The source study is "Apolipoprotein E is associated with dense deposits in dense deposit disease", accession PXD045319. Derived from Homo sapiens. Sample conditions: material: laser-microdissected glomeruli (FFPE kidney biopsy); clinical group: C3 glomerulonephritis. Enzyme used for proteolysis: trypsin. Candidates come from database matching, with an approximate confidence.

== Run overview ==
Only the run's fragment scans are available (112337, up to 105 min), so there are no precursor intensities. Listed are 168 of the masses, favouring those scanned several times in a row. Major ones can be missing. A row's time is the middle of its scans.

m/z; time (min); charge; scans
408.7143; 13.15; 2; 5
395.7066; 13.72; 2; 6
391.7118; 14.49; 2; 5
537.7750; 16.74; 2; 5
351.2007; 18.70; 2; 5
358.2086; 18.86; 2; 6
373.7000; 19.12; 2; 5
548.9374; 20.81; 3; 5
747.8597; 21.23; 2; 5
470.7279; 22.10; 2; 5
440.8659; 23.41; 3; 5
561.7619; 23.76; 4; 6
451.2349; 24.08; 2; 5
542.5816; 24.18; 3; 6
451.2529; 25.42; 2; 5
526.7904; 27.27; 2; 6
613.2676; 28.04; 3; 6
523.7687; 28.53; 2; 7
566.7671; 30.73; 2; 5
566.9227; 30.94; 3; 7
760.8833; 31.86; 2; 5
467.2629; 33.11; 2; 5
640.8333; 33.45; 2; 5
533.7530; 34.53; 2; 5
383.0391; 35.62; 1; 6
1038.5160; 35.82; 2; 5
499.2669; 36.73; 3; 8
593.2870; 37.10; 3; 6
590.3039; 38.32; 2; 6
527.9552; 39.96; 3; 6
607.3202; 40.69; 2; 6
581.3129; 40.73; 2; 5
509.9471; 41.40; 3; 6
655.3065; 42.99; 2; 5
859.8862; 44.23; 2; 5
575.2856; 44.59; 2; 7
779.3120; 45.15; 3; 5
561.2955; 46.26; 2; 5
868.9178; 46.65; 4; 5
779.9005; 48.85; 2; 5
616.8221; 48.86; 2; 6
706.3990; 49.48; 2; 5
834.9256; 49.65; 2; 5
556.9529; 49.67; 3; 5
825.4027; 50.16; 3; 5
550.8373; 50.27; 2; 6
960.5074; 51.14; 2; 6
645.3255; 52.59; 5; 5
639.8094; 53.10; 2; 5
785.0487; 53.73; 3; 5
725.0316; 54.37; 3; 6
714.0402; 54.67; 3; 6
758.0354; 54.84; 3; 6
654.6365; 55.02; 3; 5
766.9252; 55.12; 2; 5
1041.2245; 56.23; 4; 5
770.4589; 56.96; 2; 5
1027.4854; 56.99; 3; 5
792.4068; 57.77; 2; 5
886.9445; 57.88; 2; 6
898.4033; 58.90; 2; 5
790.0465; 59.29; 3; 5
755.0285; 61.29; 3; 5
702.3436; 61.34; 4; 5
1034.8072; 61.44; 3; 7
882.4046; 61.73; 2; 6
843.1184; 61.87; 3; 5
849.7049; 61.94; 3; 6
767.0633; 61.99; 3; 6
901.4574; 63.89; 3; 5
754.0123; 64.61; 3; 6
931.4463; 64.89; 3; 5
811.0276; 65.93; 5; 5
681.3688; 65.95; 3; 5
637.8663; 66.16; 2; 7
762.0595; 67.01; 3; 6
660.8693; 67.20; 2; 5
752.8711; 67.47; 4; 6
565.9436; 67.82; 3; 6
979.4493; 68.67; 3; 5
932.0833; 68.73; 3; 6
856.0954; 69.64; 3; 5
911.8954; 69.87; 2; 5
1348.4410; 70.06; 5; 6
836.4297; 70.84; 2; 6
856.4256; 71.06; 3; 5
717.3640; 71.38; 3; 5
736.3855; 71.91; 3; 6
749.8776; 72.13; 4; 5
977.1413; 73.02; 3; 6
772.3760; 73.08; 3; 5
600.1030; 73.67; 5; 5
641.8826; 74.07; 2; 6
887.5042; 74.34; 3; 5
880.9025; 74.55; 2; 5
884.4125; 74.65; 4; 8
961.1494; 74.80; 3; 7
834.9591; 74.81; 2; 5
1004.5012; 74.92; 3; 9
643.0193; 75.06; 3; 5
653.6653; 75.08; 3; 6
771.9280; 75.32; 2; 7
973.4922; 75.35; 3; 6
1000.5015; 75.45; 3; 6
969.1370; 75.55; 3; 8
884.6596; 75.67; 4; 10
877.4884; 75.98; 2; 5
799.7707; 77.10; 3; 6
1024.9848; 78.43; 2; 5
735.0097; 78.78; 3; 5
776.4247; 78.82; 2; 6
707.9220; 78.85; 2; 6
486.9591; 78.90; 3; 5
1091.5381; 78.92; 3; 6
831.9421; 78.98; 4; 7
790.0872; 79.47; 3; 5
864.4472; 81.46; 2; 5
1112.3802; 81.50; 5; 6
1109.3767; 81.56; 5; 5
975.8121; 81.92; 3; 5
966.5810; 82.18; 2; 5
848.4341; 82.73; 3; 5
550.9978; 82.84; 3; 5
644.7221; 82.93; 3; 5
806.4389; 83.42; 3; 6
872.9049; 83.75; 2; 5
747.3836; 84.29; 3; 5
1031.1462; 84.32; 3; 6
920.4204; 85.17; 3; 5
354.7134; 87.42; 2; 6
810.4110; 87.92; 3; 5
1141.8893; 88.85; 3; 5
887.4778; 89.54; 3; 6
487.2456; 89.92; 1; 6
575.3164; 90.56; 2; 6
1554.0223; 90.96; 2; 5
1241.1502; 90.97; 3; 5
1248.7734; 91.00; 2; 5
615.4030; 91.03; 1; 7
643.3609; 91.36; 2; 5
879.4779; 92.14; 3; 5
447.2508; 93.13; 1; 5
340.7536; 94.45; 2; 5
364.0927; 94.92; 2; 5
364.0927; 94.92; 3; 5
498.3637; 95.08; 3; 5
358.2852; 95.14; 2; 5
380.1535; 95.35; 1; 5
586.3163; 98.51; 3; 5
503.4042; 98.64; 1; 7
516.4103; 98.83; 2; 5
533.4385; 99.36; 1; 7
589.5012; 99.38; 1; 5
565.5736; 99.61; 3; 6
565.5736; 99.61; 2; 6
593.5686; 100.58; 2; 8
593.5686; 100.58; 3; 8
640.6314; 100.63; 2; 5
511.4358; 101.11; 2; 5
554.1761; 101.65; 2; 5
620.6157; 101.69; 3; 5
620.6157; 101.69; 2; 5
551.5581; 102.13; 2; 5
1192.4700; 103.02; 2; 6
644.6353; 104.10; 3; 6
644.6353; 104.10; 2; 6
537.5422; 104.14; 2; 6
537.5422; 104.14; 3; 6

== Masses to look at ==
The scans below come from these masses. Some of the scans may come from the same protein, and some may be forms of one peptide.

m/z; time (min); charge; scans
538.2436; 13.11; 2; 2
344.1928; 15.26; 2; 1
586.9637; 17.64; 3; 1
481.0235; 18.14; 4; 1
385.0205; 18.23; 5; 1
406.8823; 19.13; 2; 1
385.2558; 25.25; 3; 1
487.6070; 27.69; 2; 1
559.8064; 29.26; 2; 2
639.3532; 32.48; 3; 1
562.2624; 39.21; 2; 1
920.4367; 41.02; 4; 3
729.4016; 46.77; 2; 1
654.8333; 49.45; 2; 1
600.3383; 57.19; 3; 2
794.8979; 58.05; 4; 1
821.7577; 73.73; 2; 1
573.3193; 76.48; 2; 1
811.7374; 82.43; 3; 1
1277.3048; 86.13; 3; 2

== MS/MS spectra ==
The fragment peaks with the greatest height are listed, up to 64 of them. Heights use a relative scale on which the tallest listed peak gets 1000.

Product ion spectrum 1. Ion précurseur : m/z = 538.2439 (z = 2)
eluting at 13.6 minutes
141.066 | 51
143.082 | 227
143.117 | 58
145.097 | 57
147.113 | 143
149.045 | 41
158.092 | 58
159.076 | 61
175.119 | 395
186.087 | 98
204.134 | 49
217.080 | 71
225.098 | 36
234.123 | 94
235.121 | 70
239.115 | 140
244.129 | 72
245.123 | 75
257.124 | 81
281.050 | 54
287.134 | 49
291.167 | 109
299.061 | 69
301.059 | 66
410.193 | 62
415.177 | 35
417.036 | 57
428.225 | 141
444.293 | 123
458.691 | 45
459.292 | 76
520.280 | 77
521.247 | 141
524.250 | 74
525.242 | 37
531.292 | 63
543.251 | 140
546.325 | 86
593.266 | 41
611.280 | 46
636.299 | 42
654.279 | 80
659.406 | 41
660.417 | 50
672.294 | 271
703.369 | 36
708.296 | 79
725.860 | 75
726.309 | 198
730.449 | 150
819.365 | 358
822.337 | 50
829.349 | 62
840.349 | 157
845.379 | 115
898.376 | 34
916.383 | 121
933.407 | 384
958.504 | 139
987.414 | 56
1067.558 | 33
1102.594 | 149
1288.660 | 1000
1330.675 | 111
Peak identities: y8 at 933.41; y7 at 819.37; y6 at 672.29; b2 at 143.08; y1 at 147.11; y4 at 428.23; b3-18 at 239.12; y5 at 543.25; y8-17 at 916.38; y3 at 291.17; b3 at 257.12; y6-18 at 654.28; y9-17 at 987.41; y2 at 204.13; y8-17^2 at 458.69; y5-18 at 525.24
Best match: AANFEN[+0.9840]HSGK [99%]
Protein: Vinculin (VCL, P18206)

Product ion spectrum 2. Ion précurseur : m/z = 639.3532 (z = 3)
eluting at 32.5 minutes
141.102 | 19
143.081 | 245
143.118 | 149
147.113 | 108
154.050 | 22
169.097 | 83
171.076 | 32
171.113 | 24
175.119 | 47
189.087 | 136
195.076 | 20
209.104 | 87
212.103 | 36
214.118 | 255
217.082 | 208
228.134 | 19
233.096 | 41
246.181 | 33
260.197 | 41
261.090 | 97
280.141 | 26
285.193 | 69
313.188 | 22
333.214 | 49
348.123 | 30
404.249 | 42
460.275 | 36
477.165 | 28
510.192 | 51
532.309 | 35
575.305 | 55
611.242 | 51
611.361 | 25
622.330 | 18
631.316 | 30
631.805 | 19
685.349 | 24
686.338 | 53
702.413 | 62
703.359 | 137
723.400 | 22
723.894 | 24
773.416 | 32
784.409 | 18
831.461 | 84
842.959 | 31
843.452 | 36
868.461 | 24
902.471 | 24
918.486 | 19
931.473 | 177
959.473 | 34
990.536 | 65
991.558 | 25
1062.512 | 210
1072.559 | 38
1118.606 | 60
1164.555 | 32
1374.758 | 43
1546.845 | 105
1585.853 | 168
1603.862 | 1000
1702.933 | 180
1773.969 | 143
Peak identities: y16 at 1603.86; b3 at 214.12; b2 at 143.08; y17 at 1702.93; y16-18 at 1585.85; int AV-28 at 143.12; y18 at 1773.97; int ST at 189.09; y1 at 147.11; y15 at 1546.85; y8 at 831.46; a4 at 285.19; y7 at 702.41; y11 at 1118.61; y3 at 333.21; y13 at 1374.76; y4 at 404.25; y17-17^2 at 843.45; y5 at 532.31; y2 at 246.18; int ST-18 at 171.08; y17-18^2 at 842.96; int AV at 171.11; y14^2 at 723.40; b4 at 313.19; int AVG at 228.13
Best match: AAAVGTANK[+14.0157]STVEGIQASVK [85%]
Protein: Vinculin (VCL, P18206)

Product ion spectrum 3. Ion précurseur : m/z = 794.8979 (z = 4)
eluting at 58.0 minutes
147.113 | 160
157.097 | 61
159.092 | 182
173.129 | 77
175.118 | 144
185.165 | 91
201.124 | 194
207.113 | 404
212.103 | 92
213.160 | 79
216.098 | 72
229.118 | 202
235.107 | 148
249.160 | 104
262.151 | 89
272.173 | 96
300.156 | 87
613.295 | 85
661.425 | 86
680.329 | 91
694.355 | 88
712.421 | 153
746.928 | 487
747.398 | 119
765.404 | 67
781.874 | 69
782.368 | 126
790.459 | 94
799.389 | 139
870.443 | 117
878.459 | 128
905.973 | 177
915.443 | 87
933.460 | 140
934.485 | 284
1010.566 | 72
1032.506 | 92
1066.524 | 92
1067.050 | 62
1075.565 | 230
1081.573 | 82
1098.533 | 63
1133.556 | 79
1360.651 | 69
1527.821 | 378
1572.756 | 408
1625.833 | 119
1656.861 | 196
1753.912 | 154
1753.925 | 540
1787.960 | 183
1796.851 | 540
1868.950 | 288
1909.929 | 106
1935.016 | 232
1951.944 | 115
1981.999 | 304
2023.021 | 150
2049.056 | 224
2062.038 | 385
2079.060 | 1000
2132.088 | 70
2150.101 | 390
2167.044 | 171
Peak identities: y20 at 2079.06; y16 at 1753.93; y20-17 at 2062.04; y14 at 1527.82; y19 at 1982.00; y18^2 at 934.49; b2 at 229.12; y15 at 1656.86; a2 at 201.12; imm. W at 159.09; y17^2 at 905.97; y1 at 147.11; int GGP at 212.10; b3 at 300.16; b6 at 613.30; b10 at 1098.53
Best match: IDAAQNWLADPNGGPEGEEQIRGALAEARK [90%]
Protein: Vinculin (VCL, P18206)

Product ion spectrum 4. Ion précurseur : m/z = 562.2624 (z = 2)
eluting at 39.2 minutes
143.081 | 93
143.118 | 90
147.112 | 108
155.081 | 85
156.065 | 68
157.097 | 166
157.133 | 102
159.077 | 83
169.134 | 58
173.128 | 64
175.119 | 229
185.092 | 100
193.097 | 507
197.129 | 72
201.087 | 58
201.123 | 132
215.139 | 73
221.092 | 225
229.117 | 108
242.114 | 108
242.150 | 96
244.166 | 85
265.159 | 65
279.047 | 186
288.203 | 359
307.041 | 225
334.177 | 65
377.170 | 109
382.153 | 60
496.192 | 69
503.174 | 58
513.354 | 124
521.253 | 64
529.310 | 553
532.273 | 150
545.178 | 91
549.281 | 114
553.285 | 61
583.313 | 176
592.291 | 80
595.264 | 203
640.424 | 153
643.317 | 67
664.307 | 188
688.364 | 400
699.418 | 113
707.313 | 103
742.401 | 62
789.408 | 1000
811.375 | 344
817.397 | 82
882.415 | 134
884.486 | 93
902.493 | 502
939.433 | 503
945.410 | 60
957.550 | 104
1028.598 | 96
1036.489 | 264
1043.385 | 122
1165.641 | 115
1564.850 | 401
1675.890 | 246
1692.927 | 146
Peak identities: y9 at 939.43; y7 at 811.38; y10 at 1036.49; y1 at 175.12; y6 at 664.31; a2 at 157.10; y8 at 882.42; y5 at 549.28; b3 at 242.11; b2 at 185.09
Best match: SPGAFDMSGVR [99%]
Protein: Epsin-1 (EPN1, Q9Y6I3)
Apparently also in the isolation window: AAVEALQSQALHATSQQPLRK, charge 4, m/z 562.56; its peaks: b2 at 143.08; y1 at 147.11; b3 at 242.15; y4 at 513.35; y8 at 957.55; y10 at 1165.64; y14 at 1564.85

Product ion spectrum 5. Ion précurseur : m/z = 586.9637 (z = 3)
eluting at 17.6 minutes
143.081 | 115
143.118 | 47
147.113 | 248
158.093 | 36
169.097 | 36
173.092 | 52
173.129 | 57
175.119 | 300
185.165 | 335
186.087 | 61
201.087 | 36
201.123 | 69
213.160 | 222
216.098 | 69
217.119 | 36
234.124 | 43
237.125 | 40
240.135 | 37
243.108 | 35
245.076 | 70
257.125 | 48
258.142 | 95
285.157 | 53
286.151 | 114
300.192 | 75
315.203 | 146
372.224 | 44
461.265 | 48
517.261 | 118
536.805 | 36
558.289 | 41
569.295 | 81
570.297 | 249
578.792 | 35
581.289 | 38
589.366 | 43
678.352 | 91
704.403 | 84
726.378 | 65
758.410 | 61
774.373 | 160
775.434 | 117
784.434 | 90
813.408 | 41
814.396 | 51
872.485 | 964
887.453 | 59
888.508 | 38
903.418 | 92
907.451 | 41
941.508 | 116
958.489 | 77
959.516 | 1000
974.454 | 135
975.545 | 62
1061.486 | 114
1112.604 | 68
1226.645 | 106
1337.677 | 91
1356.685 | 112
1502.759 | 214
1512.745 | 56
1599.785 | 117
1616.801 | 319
Compared with scan 1, the neutral mass is about 683.40 Da heavier. The peaks in common include scan 1's b2, b3 and y1. Shifted by that mass: that scan's y5 to 1226.65 (y12 here), y7 to 1502.76 (y14 here), y8 to 1616.80 (y15 here).
Peak identities: y15 at 1616.80; y1 at 147.11; y14 at 1502.76; y15-17 at 1599.79; b2 at 143.08; y12 at 1226.65; y2-18 at 258.14; y13-18 at 1337.68; y13^2 at 678.35; y11 at 1112.60; y10 at 975.55; b3 at 257.13; y6-18 at 558.29; parent-17^3 at 581.29; y9 at 888.51
Best match: AANFENHSGK[+14.0157]LGATAEK [85%]
Protein: Vinculin (VCL, P18206)

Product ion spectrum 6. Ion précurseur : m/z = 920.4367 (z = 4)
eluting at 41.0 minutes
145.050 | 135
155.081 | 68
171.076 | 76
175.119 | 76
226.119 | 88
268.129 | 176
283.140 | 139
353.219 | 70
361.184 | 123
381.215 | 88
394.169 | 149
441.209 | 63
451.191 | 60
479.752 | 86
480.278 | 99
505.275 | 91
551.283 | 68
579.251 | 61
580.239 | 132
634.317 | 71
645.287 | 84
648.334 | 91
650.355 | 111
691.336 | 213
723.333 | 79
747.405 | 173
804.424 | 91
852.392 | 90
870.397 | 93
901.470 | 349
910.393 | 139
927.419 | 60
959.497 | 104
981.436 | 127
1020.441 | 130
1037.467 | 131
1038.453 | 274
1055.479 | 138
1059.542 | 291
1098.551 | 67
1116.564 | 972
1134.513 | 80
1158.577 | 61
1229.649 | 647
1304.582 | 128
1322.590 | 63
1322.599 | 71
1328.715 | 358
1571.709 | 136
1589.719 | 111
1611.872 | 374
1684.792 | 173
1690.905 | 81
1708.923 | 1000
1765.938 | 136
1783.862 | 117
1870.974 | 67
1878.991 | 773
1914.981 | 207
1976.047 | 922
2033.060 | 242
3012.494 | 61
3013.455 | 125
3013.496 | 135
Peak identities: y4^2 at 268.13; y6 at 747.41; b5^2 at 283.14; b29^2 at 1571.71; y18^2 at 1037.47; y15-17 at 1783.86; y5 at 648.33
Best match: QGEHLSNSTSAFSTRSDASGTNDFREFVLEMQK as its M+2 isotope [55%]
Protein: Peroxidasin homolog (PXDN, Q92626), if the peptide is right

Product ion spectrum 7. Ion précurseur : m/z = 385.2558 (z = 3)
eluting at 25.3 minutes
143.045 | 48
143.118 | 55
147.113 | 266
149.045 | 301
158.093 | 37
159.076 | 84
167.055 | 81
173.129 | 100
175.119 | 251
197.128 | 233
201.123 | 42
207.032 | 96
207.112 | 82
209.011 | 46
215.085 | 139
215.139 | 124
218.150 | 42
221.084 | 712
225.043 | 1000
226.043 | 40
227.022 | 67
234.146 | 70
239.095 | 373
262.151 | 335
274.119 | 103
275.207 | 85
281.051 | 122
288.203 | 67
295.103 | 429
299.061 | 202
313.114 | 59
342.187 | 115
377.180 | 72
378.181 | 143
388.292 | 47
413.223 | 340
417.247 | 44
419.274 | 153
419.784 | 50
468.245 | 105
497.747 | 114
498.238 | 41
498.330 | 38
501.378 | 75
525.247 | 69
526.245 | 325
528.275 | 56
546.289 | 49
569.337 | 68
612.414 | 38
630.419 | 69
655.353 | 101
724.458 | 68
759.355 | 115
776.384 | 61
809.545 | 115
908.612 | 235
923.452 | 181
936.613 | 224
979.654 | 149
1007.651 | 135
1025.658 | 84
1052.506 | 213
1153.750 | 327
Peak identities: parent at 1153.75; y1 at 147.11; a8 at 908.61; b8 at 936.61; b7^2 at 419.27; a9 at 979.65; b9 at 1007.65; b3 at 342.19; b6 at 724.46; y2 at 218.15; y2-17 at 201.12
Best match: RANRILLVAK [90%]
Protein: Vinculin (VCL, P18206)
Apparently also in the isolation window: RQGALELIKK, charge 3, m/z 385.91; its peaks: y2 at 275.21; y3 at 388.29; b4 at 413.22; y4 at 501.38; y5 at 630.42; b6 at 655.35

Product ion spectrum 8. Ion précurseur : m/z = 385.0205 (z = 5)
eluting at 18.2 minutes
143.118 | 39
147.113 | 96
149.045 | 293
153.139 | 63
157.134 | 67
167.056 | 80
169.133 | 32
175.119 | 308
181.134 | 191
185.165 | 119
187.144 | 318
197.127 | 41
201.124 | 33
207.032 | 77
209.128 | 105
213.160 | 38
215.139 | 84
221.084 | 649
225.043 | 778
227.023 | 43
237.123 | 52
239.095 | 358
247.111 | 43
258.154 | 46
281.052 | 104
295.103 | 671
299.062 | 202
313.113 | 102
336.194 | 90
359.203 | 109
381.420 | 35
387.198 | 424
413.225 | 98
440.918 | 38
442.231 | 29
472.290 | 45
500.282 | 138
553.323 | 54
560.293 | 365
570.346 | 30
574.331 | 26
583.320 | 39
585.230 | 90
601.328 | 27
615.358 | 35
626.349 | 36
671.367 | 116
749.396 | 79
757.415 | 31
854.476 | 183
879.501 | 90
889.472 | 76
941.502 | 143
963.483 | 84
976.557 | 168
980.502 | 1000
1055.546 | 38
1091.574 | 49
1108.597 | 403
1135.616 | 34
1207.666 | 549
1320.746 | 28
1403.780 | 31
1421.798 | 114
Peak identities: y8 at 980.50; y10 at 1207.67; b3 at 387.20; y9 at 1108.60; y1 at 175.12; b4 at 500.28; y12 at 1421.80; a3 at 359.20; y8-17 at 963.48; y9-17 at 1091.57; b2 at 258.15; a4 at 472.29; b5-18 at 583.32; y11^3 at 440.92; y5 at 626.35; parent-18^5 at 381.42; y12-18 at 1403.78; y7^2 at 442.23; y11 at 1320.75; b5 at 601.33
Best match: RTEITIVKPQESAHRR [99%]
Protein: Septin-9 (SEPTIN9, Q9UHD8)

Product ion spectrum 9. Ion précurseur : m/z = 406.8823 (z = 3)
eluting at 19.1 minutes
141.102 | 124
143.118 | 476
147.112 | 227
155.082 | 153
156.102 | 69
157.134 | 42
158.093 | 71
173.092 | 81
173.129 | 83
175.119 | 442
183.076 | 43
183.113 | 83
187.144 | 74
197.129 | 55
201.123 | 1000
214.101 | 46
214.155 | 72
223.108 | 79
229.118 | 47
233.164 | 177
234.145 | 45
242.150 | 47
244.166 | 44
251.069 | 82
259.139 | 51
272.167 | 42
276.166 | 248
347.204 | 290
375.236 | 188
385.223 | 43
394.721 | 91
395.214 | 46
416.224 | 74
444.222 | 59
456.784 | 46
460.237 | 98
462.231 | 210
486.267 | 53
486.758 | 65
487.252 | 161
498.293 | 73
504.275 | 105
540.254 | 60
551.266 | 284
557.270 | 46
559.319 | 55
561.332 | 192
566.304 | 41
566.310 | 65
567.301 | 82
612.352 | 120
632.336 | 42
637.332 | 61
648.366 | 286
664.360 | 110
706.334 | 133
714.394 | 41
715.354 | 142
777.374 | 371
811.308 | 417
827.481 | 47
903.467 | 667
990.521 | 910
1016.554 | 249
Peak identities: a2 at 201.12; y9 at 990.52; y1 at 175.12; y7 at 777.37; y2 at 276.17; y3 at 375.24; y4-17 at 487.25; b7 at 715.35; y6 at 706.33; y4 at 504.28; int AK[+14.0157] at 214.16; y1-17 at 158.09; y9-18^2 at 486.76; y4-18 at 486.27; y2-17 at 259.14; b2 at 229.12
Best match: DIAK[+14.0157]ASDEVTR [90%]
Protein: Vinculin (VCL, P18206)

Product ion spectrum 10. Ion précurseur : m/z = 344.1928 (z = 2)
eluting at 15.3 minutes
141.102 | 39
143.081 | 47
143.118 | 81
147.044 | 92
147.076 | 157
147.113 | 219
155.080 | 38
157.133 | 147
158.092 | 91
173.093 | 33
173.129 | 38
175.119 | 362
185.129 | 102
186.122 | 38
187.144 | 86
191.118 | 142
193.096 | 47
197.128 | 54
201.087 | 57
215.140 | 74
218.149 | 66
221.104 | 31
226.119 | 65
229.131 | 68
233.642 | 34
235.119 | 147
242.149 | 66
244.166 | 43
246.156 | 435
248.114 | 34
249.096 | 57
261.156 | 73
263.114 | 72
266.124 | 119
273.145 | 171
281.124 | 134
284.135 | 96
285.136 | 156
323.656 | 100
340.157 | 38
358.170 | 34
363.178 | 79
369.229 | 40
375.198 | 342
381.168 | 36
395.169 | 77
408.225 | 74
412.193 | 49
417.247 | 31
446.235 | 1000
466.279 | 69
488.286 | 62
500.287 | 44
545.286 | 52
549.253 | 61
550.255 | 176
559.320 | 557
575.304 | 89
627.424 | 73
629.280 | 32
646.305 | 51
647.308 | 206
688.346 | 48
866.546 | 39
Peak identities: y4 at 446.24; y5 at 559.32; y2 at 246.16; y1 at 175.12; y3 at 375.20; int AL-28 at 157.13; int AL at 185.13; y1-17 at 158.09; y2-17 at 229.13; b3 at 242.15; int AE at 201.09; y3-17 at 358.17; int AE-28 at 173.09
Best match: GALAEAR [95%]
Protein: Vinculin (VCL, P18206)

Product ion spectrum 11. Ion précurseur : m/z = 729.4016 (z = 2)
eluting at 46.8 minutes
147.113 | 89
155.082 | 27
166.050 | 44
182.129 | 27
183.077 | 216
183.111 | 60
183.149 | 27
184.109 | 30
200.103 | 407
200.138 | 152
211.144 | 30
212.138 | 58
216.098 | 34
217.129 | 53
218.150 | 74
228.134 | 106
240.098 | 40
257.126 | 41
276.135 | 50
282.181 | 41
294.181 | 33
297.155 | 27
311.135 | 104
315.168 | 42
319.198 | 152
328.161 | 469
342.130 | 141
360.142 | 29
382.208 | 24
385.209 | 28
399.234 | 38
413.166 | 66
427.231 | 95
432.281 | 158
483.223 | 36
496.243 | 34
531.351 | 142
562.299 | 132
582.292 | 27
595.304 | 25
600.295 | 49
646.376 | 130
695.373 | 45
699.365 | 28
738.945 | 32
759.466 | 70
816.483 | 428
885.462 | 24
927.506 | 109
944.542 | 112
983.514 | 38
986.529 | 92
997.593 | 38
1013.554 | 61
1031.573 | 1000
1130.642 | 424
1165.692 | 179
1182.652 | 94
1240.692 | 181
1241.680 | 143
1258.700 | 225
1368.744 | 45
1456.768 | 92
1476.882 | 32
Peak identities: y10 at 1031.57; b3 at 328.16; y8 at 816.48; y11 at 1130.64; b2 at 200.10; y12 at 1258.70; b2-17 at 183.08; y12-18 at 1240.69; y4 at 432.28; y2-18 at 200.14; y3 at 319.20; y12-17 at 1241.68; y5 at 531.35; y6 at 646.38; y9 at 944.54; y9-17 at 927.51; int QV at 228.13; b3-17 at 311.14; b4 at 427.23; y1 at 147.11; y2 at 218.15; y7 at 759.47; y10-18 at 1013.55; y13-18 at 1368.74; int QVS at 315.17; int QQ at 257.13; a4 at 399.23; int SQ at 216.10; int GLDV at 385.21; int QVS-18 at 297.16
Best match: AQQVSQGLDVLTAK [99%]
Protein: Vinculin (VCL, P18206)

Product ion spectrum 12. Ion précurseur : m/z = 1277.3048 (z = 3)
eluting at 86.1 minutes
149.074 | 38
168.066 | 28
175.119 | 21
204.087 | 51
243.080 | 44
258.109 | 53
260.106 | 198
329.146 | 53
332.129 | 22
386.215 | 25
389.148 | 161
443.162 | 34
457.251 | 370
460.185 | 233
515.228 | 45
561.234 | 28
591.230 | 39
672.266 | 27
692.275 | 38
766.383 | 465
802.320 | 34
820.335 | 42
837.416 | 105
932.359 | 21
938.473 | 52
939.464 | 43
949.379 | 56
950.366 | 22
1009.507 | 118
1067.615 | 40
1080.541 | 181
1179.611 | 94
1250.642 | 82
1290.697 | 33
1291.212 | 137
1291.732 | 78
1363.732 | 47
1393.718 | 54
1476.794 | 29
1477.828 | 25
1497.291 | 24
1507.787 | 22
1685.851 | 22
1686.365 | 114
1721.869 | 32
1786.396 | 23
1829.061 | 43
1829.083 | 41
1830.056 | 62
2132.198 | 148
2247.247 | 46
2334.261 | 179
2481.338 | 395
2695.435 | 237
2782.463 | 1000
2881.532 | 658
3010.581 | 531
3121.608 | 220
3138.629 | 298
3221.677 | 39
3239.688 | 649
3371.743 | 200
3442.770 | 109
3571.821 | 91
Peak identities: y27 at 2782.46; y28 at 2881.53; y31 at 3239.69; y29 at 3010.58; y7 at 766.38; y24 at 2481.34; y4 at 457.25; y30 at 3138.63; y26 at 2695.44; b4 at 460.19; y30-17 at 3121.61; b2 at 260.11; y11 at 1080.54; y23 at 2334.26; b3 at 389.15; y21 at 2132.20; y10 at 1009.51; y8 at 837.42; y12 at 1179.61; y13 at 1250.64; y18 isotope at 1830.06; b8 at 949.38; int QE at 258.11; int QEA at 329.15; y9 at 938.47; y14 at 1363.73; y22 at 2247.25; b2-17 at 243.08; y18 at 1829.06; b7 at 820.34; b5 at 591.23; y31-18 at 3221.68; b6 at 692.28; b7-18 at 802.32; b4-17 at 443.16; y25^2 at 1290.70; y3 at 386.22; y29-17^2 at 1497.29; y32^2 at 1685.85; int EAM at 332.13; b8-17 at 932.36; y1 at 175.12
Best match: MQEAMTQEVSDVFSDTTTPIK[+14.0157]LLAVAATAPPDAPNR [85%]
Protein: Vinculin (VCL, P18206)

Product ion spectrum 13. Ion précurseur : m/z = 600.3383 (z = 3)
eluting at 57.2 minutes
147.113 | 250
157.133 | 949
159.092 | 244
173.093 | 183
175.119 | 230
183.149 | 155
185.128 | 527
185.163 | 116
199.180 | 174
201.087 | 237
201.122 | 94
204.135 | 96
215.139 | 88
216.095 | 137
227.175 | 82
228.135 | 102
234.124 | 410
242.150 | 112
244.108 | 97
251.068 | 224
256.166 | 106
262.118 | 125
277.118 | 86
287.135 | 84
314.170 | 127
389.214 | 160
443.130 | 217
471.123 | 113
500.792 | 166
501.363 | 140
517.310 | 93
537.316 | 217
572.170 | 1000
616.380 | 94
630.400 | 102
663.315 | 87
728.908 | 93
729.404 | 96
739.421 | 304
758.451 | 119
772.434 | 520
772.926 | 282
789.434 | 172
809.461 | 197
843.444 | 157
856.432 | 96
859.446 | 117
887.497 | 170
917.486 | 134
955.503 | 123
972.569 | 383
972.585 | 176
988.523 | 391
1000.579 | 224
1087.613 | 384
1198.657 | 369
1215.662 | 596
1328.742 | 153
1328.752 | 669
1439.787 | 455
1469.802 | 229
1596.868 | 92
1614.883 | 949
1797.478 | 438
Peak identities: y14 at 1614.88; a2 at 157.13; y11 at 1328.75; y10 at 1215.66; b2 at 185.13; y13^2 at 772.43; y12-17 at 1439.79; y9 at 1087.61; y10-17 at 1198.66; y1 at 175.12; y8 at 972.59; b3 at 256.17; y12^2 isotope at 729.40; y12^2 at 728.91; y14-18 at 1596.87; int ASQ at 287.14
Best match: ALASQLQDSLKDLK[+42.0106]AR [60%] or ALASQLQDSLK[+42.0106]DLKAR [25%]
The doubt is over which residue is modified.
Protein: Vinculin (VCL, P18206)

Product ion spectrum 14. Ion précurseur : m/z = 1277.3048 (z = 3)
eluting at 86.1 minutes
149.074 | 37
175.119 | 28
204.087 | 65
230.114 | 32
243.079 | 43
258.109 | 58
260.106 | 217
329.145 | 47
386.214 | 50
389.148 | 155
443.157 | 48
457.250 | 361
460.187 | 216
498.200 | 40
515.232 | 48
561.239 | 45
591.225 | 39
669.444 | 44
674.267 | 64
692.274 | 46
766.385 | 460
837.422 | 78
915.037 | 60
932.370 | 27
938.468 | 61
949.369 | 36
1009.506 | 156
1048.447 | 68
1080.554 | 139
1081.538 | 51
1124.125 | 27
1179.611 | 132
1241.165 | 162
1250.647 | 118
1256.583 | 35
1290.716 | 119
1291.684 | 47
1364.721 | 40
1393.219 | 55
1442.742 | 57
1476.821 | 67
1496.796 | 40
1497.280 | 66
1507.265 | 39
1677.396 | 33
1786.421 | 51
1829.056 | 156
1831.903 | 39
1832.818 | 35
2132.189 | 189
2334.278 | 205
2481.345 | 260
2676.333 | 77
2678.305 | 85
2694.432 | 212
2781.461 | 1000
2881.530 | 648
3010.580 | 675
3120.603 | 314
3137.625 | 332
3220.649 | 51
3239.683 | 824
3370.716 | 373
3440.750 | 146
Same precursor as scan 12 and at about the same time. The peaks in common include scan 12's y18, y21, y23, y24, y25^2, y28, y29 and y31.
Peak identities: y31 at 3239.68; y29 at 3010.58; y28 at 2881.53; y7 at 766.39; y32 at 3370.72; y4 at 457.25; y30-18 at 3120.60; y24 at 2481.35; b2 at 260.11; b4 at 460.19; y23 at 2334.28; y21 at 2132.19; y24^2 at 1241.17; y10 at 1009.51; y18 at 1829.06; b3 at 389.15; y11 at 1080.55; y12 at 1179.61; y25^2 at 1290.72; y13 at 1250.65; y8 at 837.42; b9 at 1048.45; y15 at 1476.82; y29-17^2 at 1497.28; b6-18 at 674.27; y9 at 938.47; y18^2 at 915.04; int QE at 258.11; y3 at 386.21; b4-17 at 443.16; int QEA at 329.15; b6 at 692.27; b2-17 at 243.08; y29-18^2 at 1496.80; b5 at 591.23; b8 at 949.37; int TQ at 230.11; y1 at 175.12; y22^2 at 1124.13
Best match: MQEAMTQEVSDVFSDTTTPIK[+14.0157]LLAVAATAPPDAPNR [85%]
Protein: Vinculin (VCL, P18206)

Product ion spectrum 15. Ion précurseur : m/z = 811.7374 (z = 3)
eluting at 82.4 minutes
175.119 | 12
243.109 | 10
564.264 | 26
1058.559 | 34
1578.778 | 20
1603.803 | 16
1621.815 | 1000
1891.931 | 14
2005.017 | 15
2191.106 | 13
Peak identities: none
Best match: unknown

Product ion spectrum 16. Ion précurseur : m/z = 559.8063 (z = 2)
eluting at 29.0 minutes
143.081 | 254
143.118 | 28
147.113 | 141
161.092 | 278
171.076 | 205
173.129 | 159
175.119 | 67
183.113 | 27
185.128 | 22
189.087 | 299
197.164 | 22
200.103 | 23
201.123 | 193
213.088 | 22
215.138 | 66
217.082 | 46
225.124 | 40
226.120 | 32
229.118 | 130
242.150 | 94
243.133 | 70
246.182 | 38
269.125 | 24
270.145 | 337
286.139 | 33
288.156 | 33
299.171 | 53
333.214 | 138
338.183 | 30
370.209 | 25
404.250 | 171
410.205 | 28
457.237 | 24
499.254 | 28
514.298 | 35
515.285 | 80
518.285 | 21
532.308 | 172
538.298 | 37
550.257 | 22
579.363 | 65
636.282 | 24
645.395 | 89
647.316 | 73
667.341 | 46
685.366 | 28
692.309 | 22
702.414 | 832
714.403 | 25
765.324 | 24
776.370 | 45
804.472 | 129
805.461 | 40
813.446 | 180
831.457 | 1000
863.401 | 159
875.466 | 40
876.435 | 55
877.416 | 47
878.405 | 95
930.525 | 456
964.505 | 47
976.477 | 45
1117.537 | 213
Relative to scan 2, the neutral mass is about 797.44 Da lighter. The peaks in common include that scan's y1, y2, y3, y4, y5, y7 and y8.
Peak identities: y8 at 831.46; y7 at 702.41; y9 at 930.53; b3-18 at 270.15; b2 at 189.09; a2 at 161.09; b2-18 at 171.08; int TV at 201.12; y8-18 at 813.45; y5 at 532.31; y4 at 404.25; int TV-28 at 173.13; y1 at 147.11; y3 at 333.21; int VE at 229.12; int IQ at 242.15; y6 at 645.40; y5-17 at 515.29; int GIQ at 299.17; y2 at 246.18; y5-18 at 514.30; int VEG at 286.14; b3 at 288.16; int TV-18 at 183.11; int GIQA at 370.21; int QA at 200.10
Best match: STVEGIQASVK [99%]
Protein: Vinculin (VCL, P18206)

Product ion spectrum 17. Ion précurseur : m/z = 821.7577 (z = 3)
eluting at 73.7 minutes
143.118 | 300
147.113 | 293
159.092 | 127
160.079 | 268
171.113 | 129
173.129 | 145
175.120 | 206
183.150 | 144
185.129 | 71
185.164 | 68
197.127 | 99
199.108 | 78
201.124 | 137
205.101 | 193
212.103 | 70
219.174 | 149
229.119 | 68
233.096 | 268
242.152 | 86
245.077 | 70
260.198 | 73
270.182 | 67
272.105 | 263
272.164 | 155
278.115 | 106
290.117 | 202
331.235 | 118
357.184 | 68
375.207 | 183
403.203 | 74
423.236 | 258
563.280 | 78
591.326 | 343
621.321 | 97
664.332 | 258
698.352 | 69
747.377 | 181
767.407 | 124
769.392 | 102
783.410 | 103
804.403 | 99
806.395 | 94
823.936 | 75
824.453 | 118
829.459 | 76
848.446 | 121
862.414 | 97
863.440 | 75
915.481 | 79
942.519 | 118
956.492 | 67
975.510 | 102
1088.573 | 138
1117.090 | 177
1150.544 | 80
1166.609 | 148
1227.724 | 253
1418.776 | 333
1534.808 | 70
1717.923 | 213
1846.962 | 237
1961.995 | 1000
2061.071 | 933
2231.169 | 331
Peak identities: y18 at 1962.00; y19 at 2061.07; y13 at 1418.78; y21 at 2231.17; int GL-28 at 143.12; y1 at 147.11; b2 at 233.10; b3-18 at 272.11; y17 at 1846.96; y16 at 1717.92; b3 at 290.12; a2 at 205.10; a4 at 375.21; y7 at 747.38; y22^2 at 1166.61; int SL-28 at 173.13; y10 at 1088.57; int SL at 201.12; int GL at 171.11; y14^2 at 767.41; y3 at 331.24; y9 at 975.51; y8 at 862.41; y17-17^2 at 915.48; y15^2 at 823.94; b4 at 403.20; y2 at 260.20; int AI at 185.13; int DE at 245.08; int ID at 229.12; int GLV at 270.18
Best match: MTGLVDEAIDTK[+14.0157]SLLDASEEAIK [85%]
Protein: Vinculin (VCL, P18206)

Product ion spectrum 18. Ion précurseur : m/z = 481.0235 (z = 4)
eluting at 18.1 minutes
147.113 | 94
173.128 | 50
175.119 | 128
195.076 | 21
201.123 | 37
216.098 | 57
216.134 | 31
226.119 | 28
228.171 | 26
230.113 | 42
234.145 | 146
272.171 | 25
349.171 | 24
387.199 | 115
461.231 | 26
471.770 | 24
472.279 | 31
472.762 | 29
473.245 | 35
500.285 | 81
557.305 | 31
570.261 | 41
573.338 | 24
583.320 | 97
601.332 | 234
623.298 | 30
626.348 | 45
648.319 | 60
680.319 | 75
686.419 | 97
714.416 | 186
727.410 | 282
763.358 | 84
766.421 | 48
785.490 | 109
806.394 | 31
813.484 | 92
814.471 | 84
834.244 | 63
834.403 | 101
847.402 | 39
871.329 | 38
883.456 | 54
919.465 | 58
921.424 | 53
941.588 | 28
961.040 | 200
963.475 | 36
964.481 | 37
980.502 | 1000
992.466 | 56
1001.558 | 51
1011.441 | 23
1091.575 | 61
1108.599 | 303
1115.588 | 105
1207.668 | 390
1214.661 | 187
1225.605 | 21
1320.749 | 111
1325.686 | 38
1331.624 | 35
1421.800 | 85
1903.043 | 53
The same neutral mass as scan 8, in a different charge state and at about the same time. Shared peaks include that scan's b5, y1, y5, y8, y9, y10, y11 and y12.
Peak identities: y8 at 980.50; y10 at 1207.67; y9 at 1108.60; b13^2 at 727.41; b5 at 601.33; parent^2 at 961.04; b6 at 714.42; y1 at 175.12; b3 at 387.20; y11 at 1320.75; a7 at 785.49; b5-18 at 583.32; a6 at 686.42; b7 at 813.48; y12 at 1421.80; b4 at 500.29; y9-17 at 1091.58; y7 at 883.46; y5 at 626.35; y8-17 isotope at 964.48; y8-17 at 963.48; b8 at 941.59; int PQ at 226.12; int VK at 228.17; a5 at 573.34
Best match: RTEITIVKPQESAHRR [99%]
Protein: Septin-9 (SEPTIN9, Q9UHD8)

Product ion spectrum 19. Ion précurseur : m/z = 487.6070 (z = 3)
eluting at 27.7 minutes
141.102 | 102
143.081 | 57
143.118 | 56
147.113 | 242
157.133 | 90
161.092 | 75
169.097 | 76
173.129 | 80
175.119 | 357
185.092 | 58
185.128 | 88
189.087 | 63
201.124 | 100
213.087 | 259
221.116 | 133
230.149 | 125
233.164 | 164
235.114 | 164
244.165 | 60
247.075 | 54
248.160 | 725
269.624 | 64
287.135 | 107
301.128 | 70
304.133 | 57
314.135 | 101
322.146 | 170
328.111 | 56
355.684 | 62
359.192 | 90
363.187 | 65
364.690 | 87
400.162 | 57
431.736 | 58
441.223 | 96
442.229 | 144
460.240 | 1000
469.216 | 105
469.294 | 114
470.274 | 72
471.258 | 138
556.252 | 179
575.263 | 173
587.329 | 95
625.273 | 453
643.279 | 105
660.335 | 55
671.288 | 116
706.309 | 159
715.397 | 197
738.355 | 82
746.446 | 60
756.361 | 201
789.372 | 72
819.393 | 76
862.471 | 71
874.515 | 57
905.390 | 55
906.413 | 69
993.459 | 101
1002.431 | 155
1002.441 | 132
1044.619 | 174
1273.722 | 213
Peak identities: y1 at 175.12; y10 at 1044.62; y11^2 at 587.33; a2 at 161.09; b2 at 189.09; y7 at 746.45; y8 at 874.52
Best match: STVEGIQASVK[+14.0157]TAR [35%]
Protein: Vinculin (VCL, P18206), if the peptide is right

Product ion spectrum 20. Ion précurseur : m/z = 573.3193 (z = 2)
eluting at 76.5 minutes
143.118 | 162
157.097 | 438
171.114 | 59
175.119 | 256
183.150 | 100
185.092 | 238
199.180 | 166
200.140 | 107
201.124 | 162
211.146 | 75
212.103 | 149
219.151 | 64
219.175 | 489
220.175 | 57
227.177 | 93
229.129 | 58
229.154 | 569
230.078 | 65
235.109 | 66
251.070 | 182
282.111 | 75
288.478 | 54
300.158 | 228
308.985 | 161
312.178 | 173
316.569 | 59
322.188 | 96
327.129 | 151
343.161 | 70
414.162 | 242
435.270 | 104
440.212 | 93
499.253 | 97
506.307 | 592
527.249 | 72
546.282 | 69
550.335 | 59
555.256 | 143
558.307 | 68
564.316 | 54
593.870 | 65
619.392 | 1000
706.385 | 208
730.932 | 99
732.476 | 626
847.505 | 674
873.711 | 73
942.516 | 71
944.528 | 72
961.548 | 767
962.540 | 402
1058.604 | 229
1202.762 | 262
Peak identities: y5 at 619.39; y8 at 961.55; y7 at 847.51; y6 at 732.48; y4 at 506.31; a2 at 157.10; y1 at 175.12; b4 at 414.16; b2 at 185.09; y9 at 1058.60; int LL-28 at 199.18; int PND at 327.13; int PN at 212.10; y3 at 435.27; a5 at 499.25; y2 at 322.19; int LL at 227.18; int PNDL at 440.21; b3-17 at 282.11; b5 at 527.25; y8-17 at 944.53; int NDL at 343.16; int ND at 230.08; parent-18^2 at 564.32
Best match: SPNDLLALFR [99%]
Protein: Peroxidasin homolog (PXDN, Q92626)

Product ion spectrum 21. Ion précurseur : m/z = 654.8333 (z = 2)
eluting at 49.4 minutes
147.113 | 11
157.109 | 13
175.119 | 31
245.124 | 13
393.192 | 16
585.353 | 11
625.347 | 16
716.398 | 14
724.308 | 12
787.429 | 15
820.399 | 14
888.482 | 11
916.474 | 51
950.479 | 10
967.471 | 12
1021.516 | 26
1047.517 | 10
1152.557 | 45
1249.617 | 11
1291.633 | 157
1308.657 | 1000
Peak identities: parent at 1308.66; b8 at 916.47; y10 at 1152.56; y1 at 175.12; y9 at 1021.52; y3 at 393.19; b7 at 787.43; b6 at 716.40; y1-18 at 157.11; y2-17 at 245.12; y6 at 724.31; a8 at 888.48; b5 at 585.35; y8 at 950.48; b9 at 1047.52
Best match: RMALLMAEMSR [99%]
Protein: Vinculin (VCL, P18206)

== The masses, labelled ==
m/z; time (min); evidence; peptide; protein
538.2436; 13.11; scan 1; AANFEN[+0.9840]HSGK; VCL
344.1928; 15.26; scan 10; GALAEAR; VCL
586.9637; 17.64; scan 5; AANFENHSGK[+14.0157]LGATAEK; VCL
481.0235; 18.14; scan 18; RTEITIVKPQESAHRR; SEPTIN9
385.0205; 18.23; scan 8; RTEITIVKPQESAHRR; SEPTIN9
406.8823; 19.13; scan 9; DIAK[+14.0157]ASDEVTR; VCL
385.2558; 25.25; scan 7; RANRILLVAK; VCL
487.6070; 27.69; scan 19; STVEGIQASVK[+14.0157]TAR (only a guess); VCL, if the peptide is right
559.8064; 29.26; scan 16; STVEGIQASVK; VCL
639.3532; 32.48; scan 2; AAAVGTANK[+14.0157]STVEGIQASVK; VCL
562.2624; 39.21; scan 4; SPGAFDMSGVR; EPN1
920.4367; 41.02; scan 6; QGEHLSNSTSAFSTRSDASGTNDFREFVLEMQK as its M+2 isotope (uncertain); PXDN, if the peptide is right
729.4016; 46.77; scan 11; AQQVSQGLDVLTAK; VCL
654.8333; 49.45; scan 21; RMALLMAEMSR; VCL
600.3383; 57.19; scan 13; ALASQLQDSLKDLK[+42.0106]AR (site uncertain); VCL
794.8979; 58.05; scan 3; IDAAQNWLADPNGGPEGEEQIRGALAEARK; VCL
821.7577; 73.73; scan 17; MTGLVDEAIDTK[+14.0157]SLLDASEEAIK; VCL
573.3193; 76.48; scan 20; SPNDLLALFR; PXDN
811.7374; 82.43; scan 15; unlabelled; -
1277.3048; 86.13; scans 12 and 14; MQEAMTQEVSDVFSDTTTPIK[+14.0157]LLAVAATAPPDAPNR; VCL

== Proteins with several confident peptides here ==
- Scans 1, 2, 3, 5, 7, 9, 10, 11, 12, 13, 14, 16, 17 and 21: 13 peptides of Vinculin (VCL, P18206). These scans cover residues 353-366, 388-417, 571-622, 630-666, 709-731, 759-768, 993-1003 and 1021-1031 of its 1134 residues. Scan 19 may belong here too.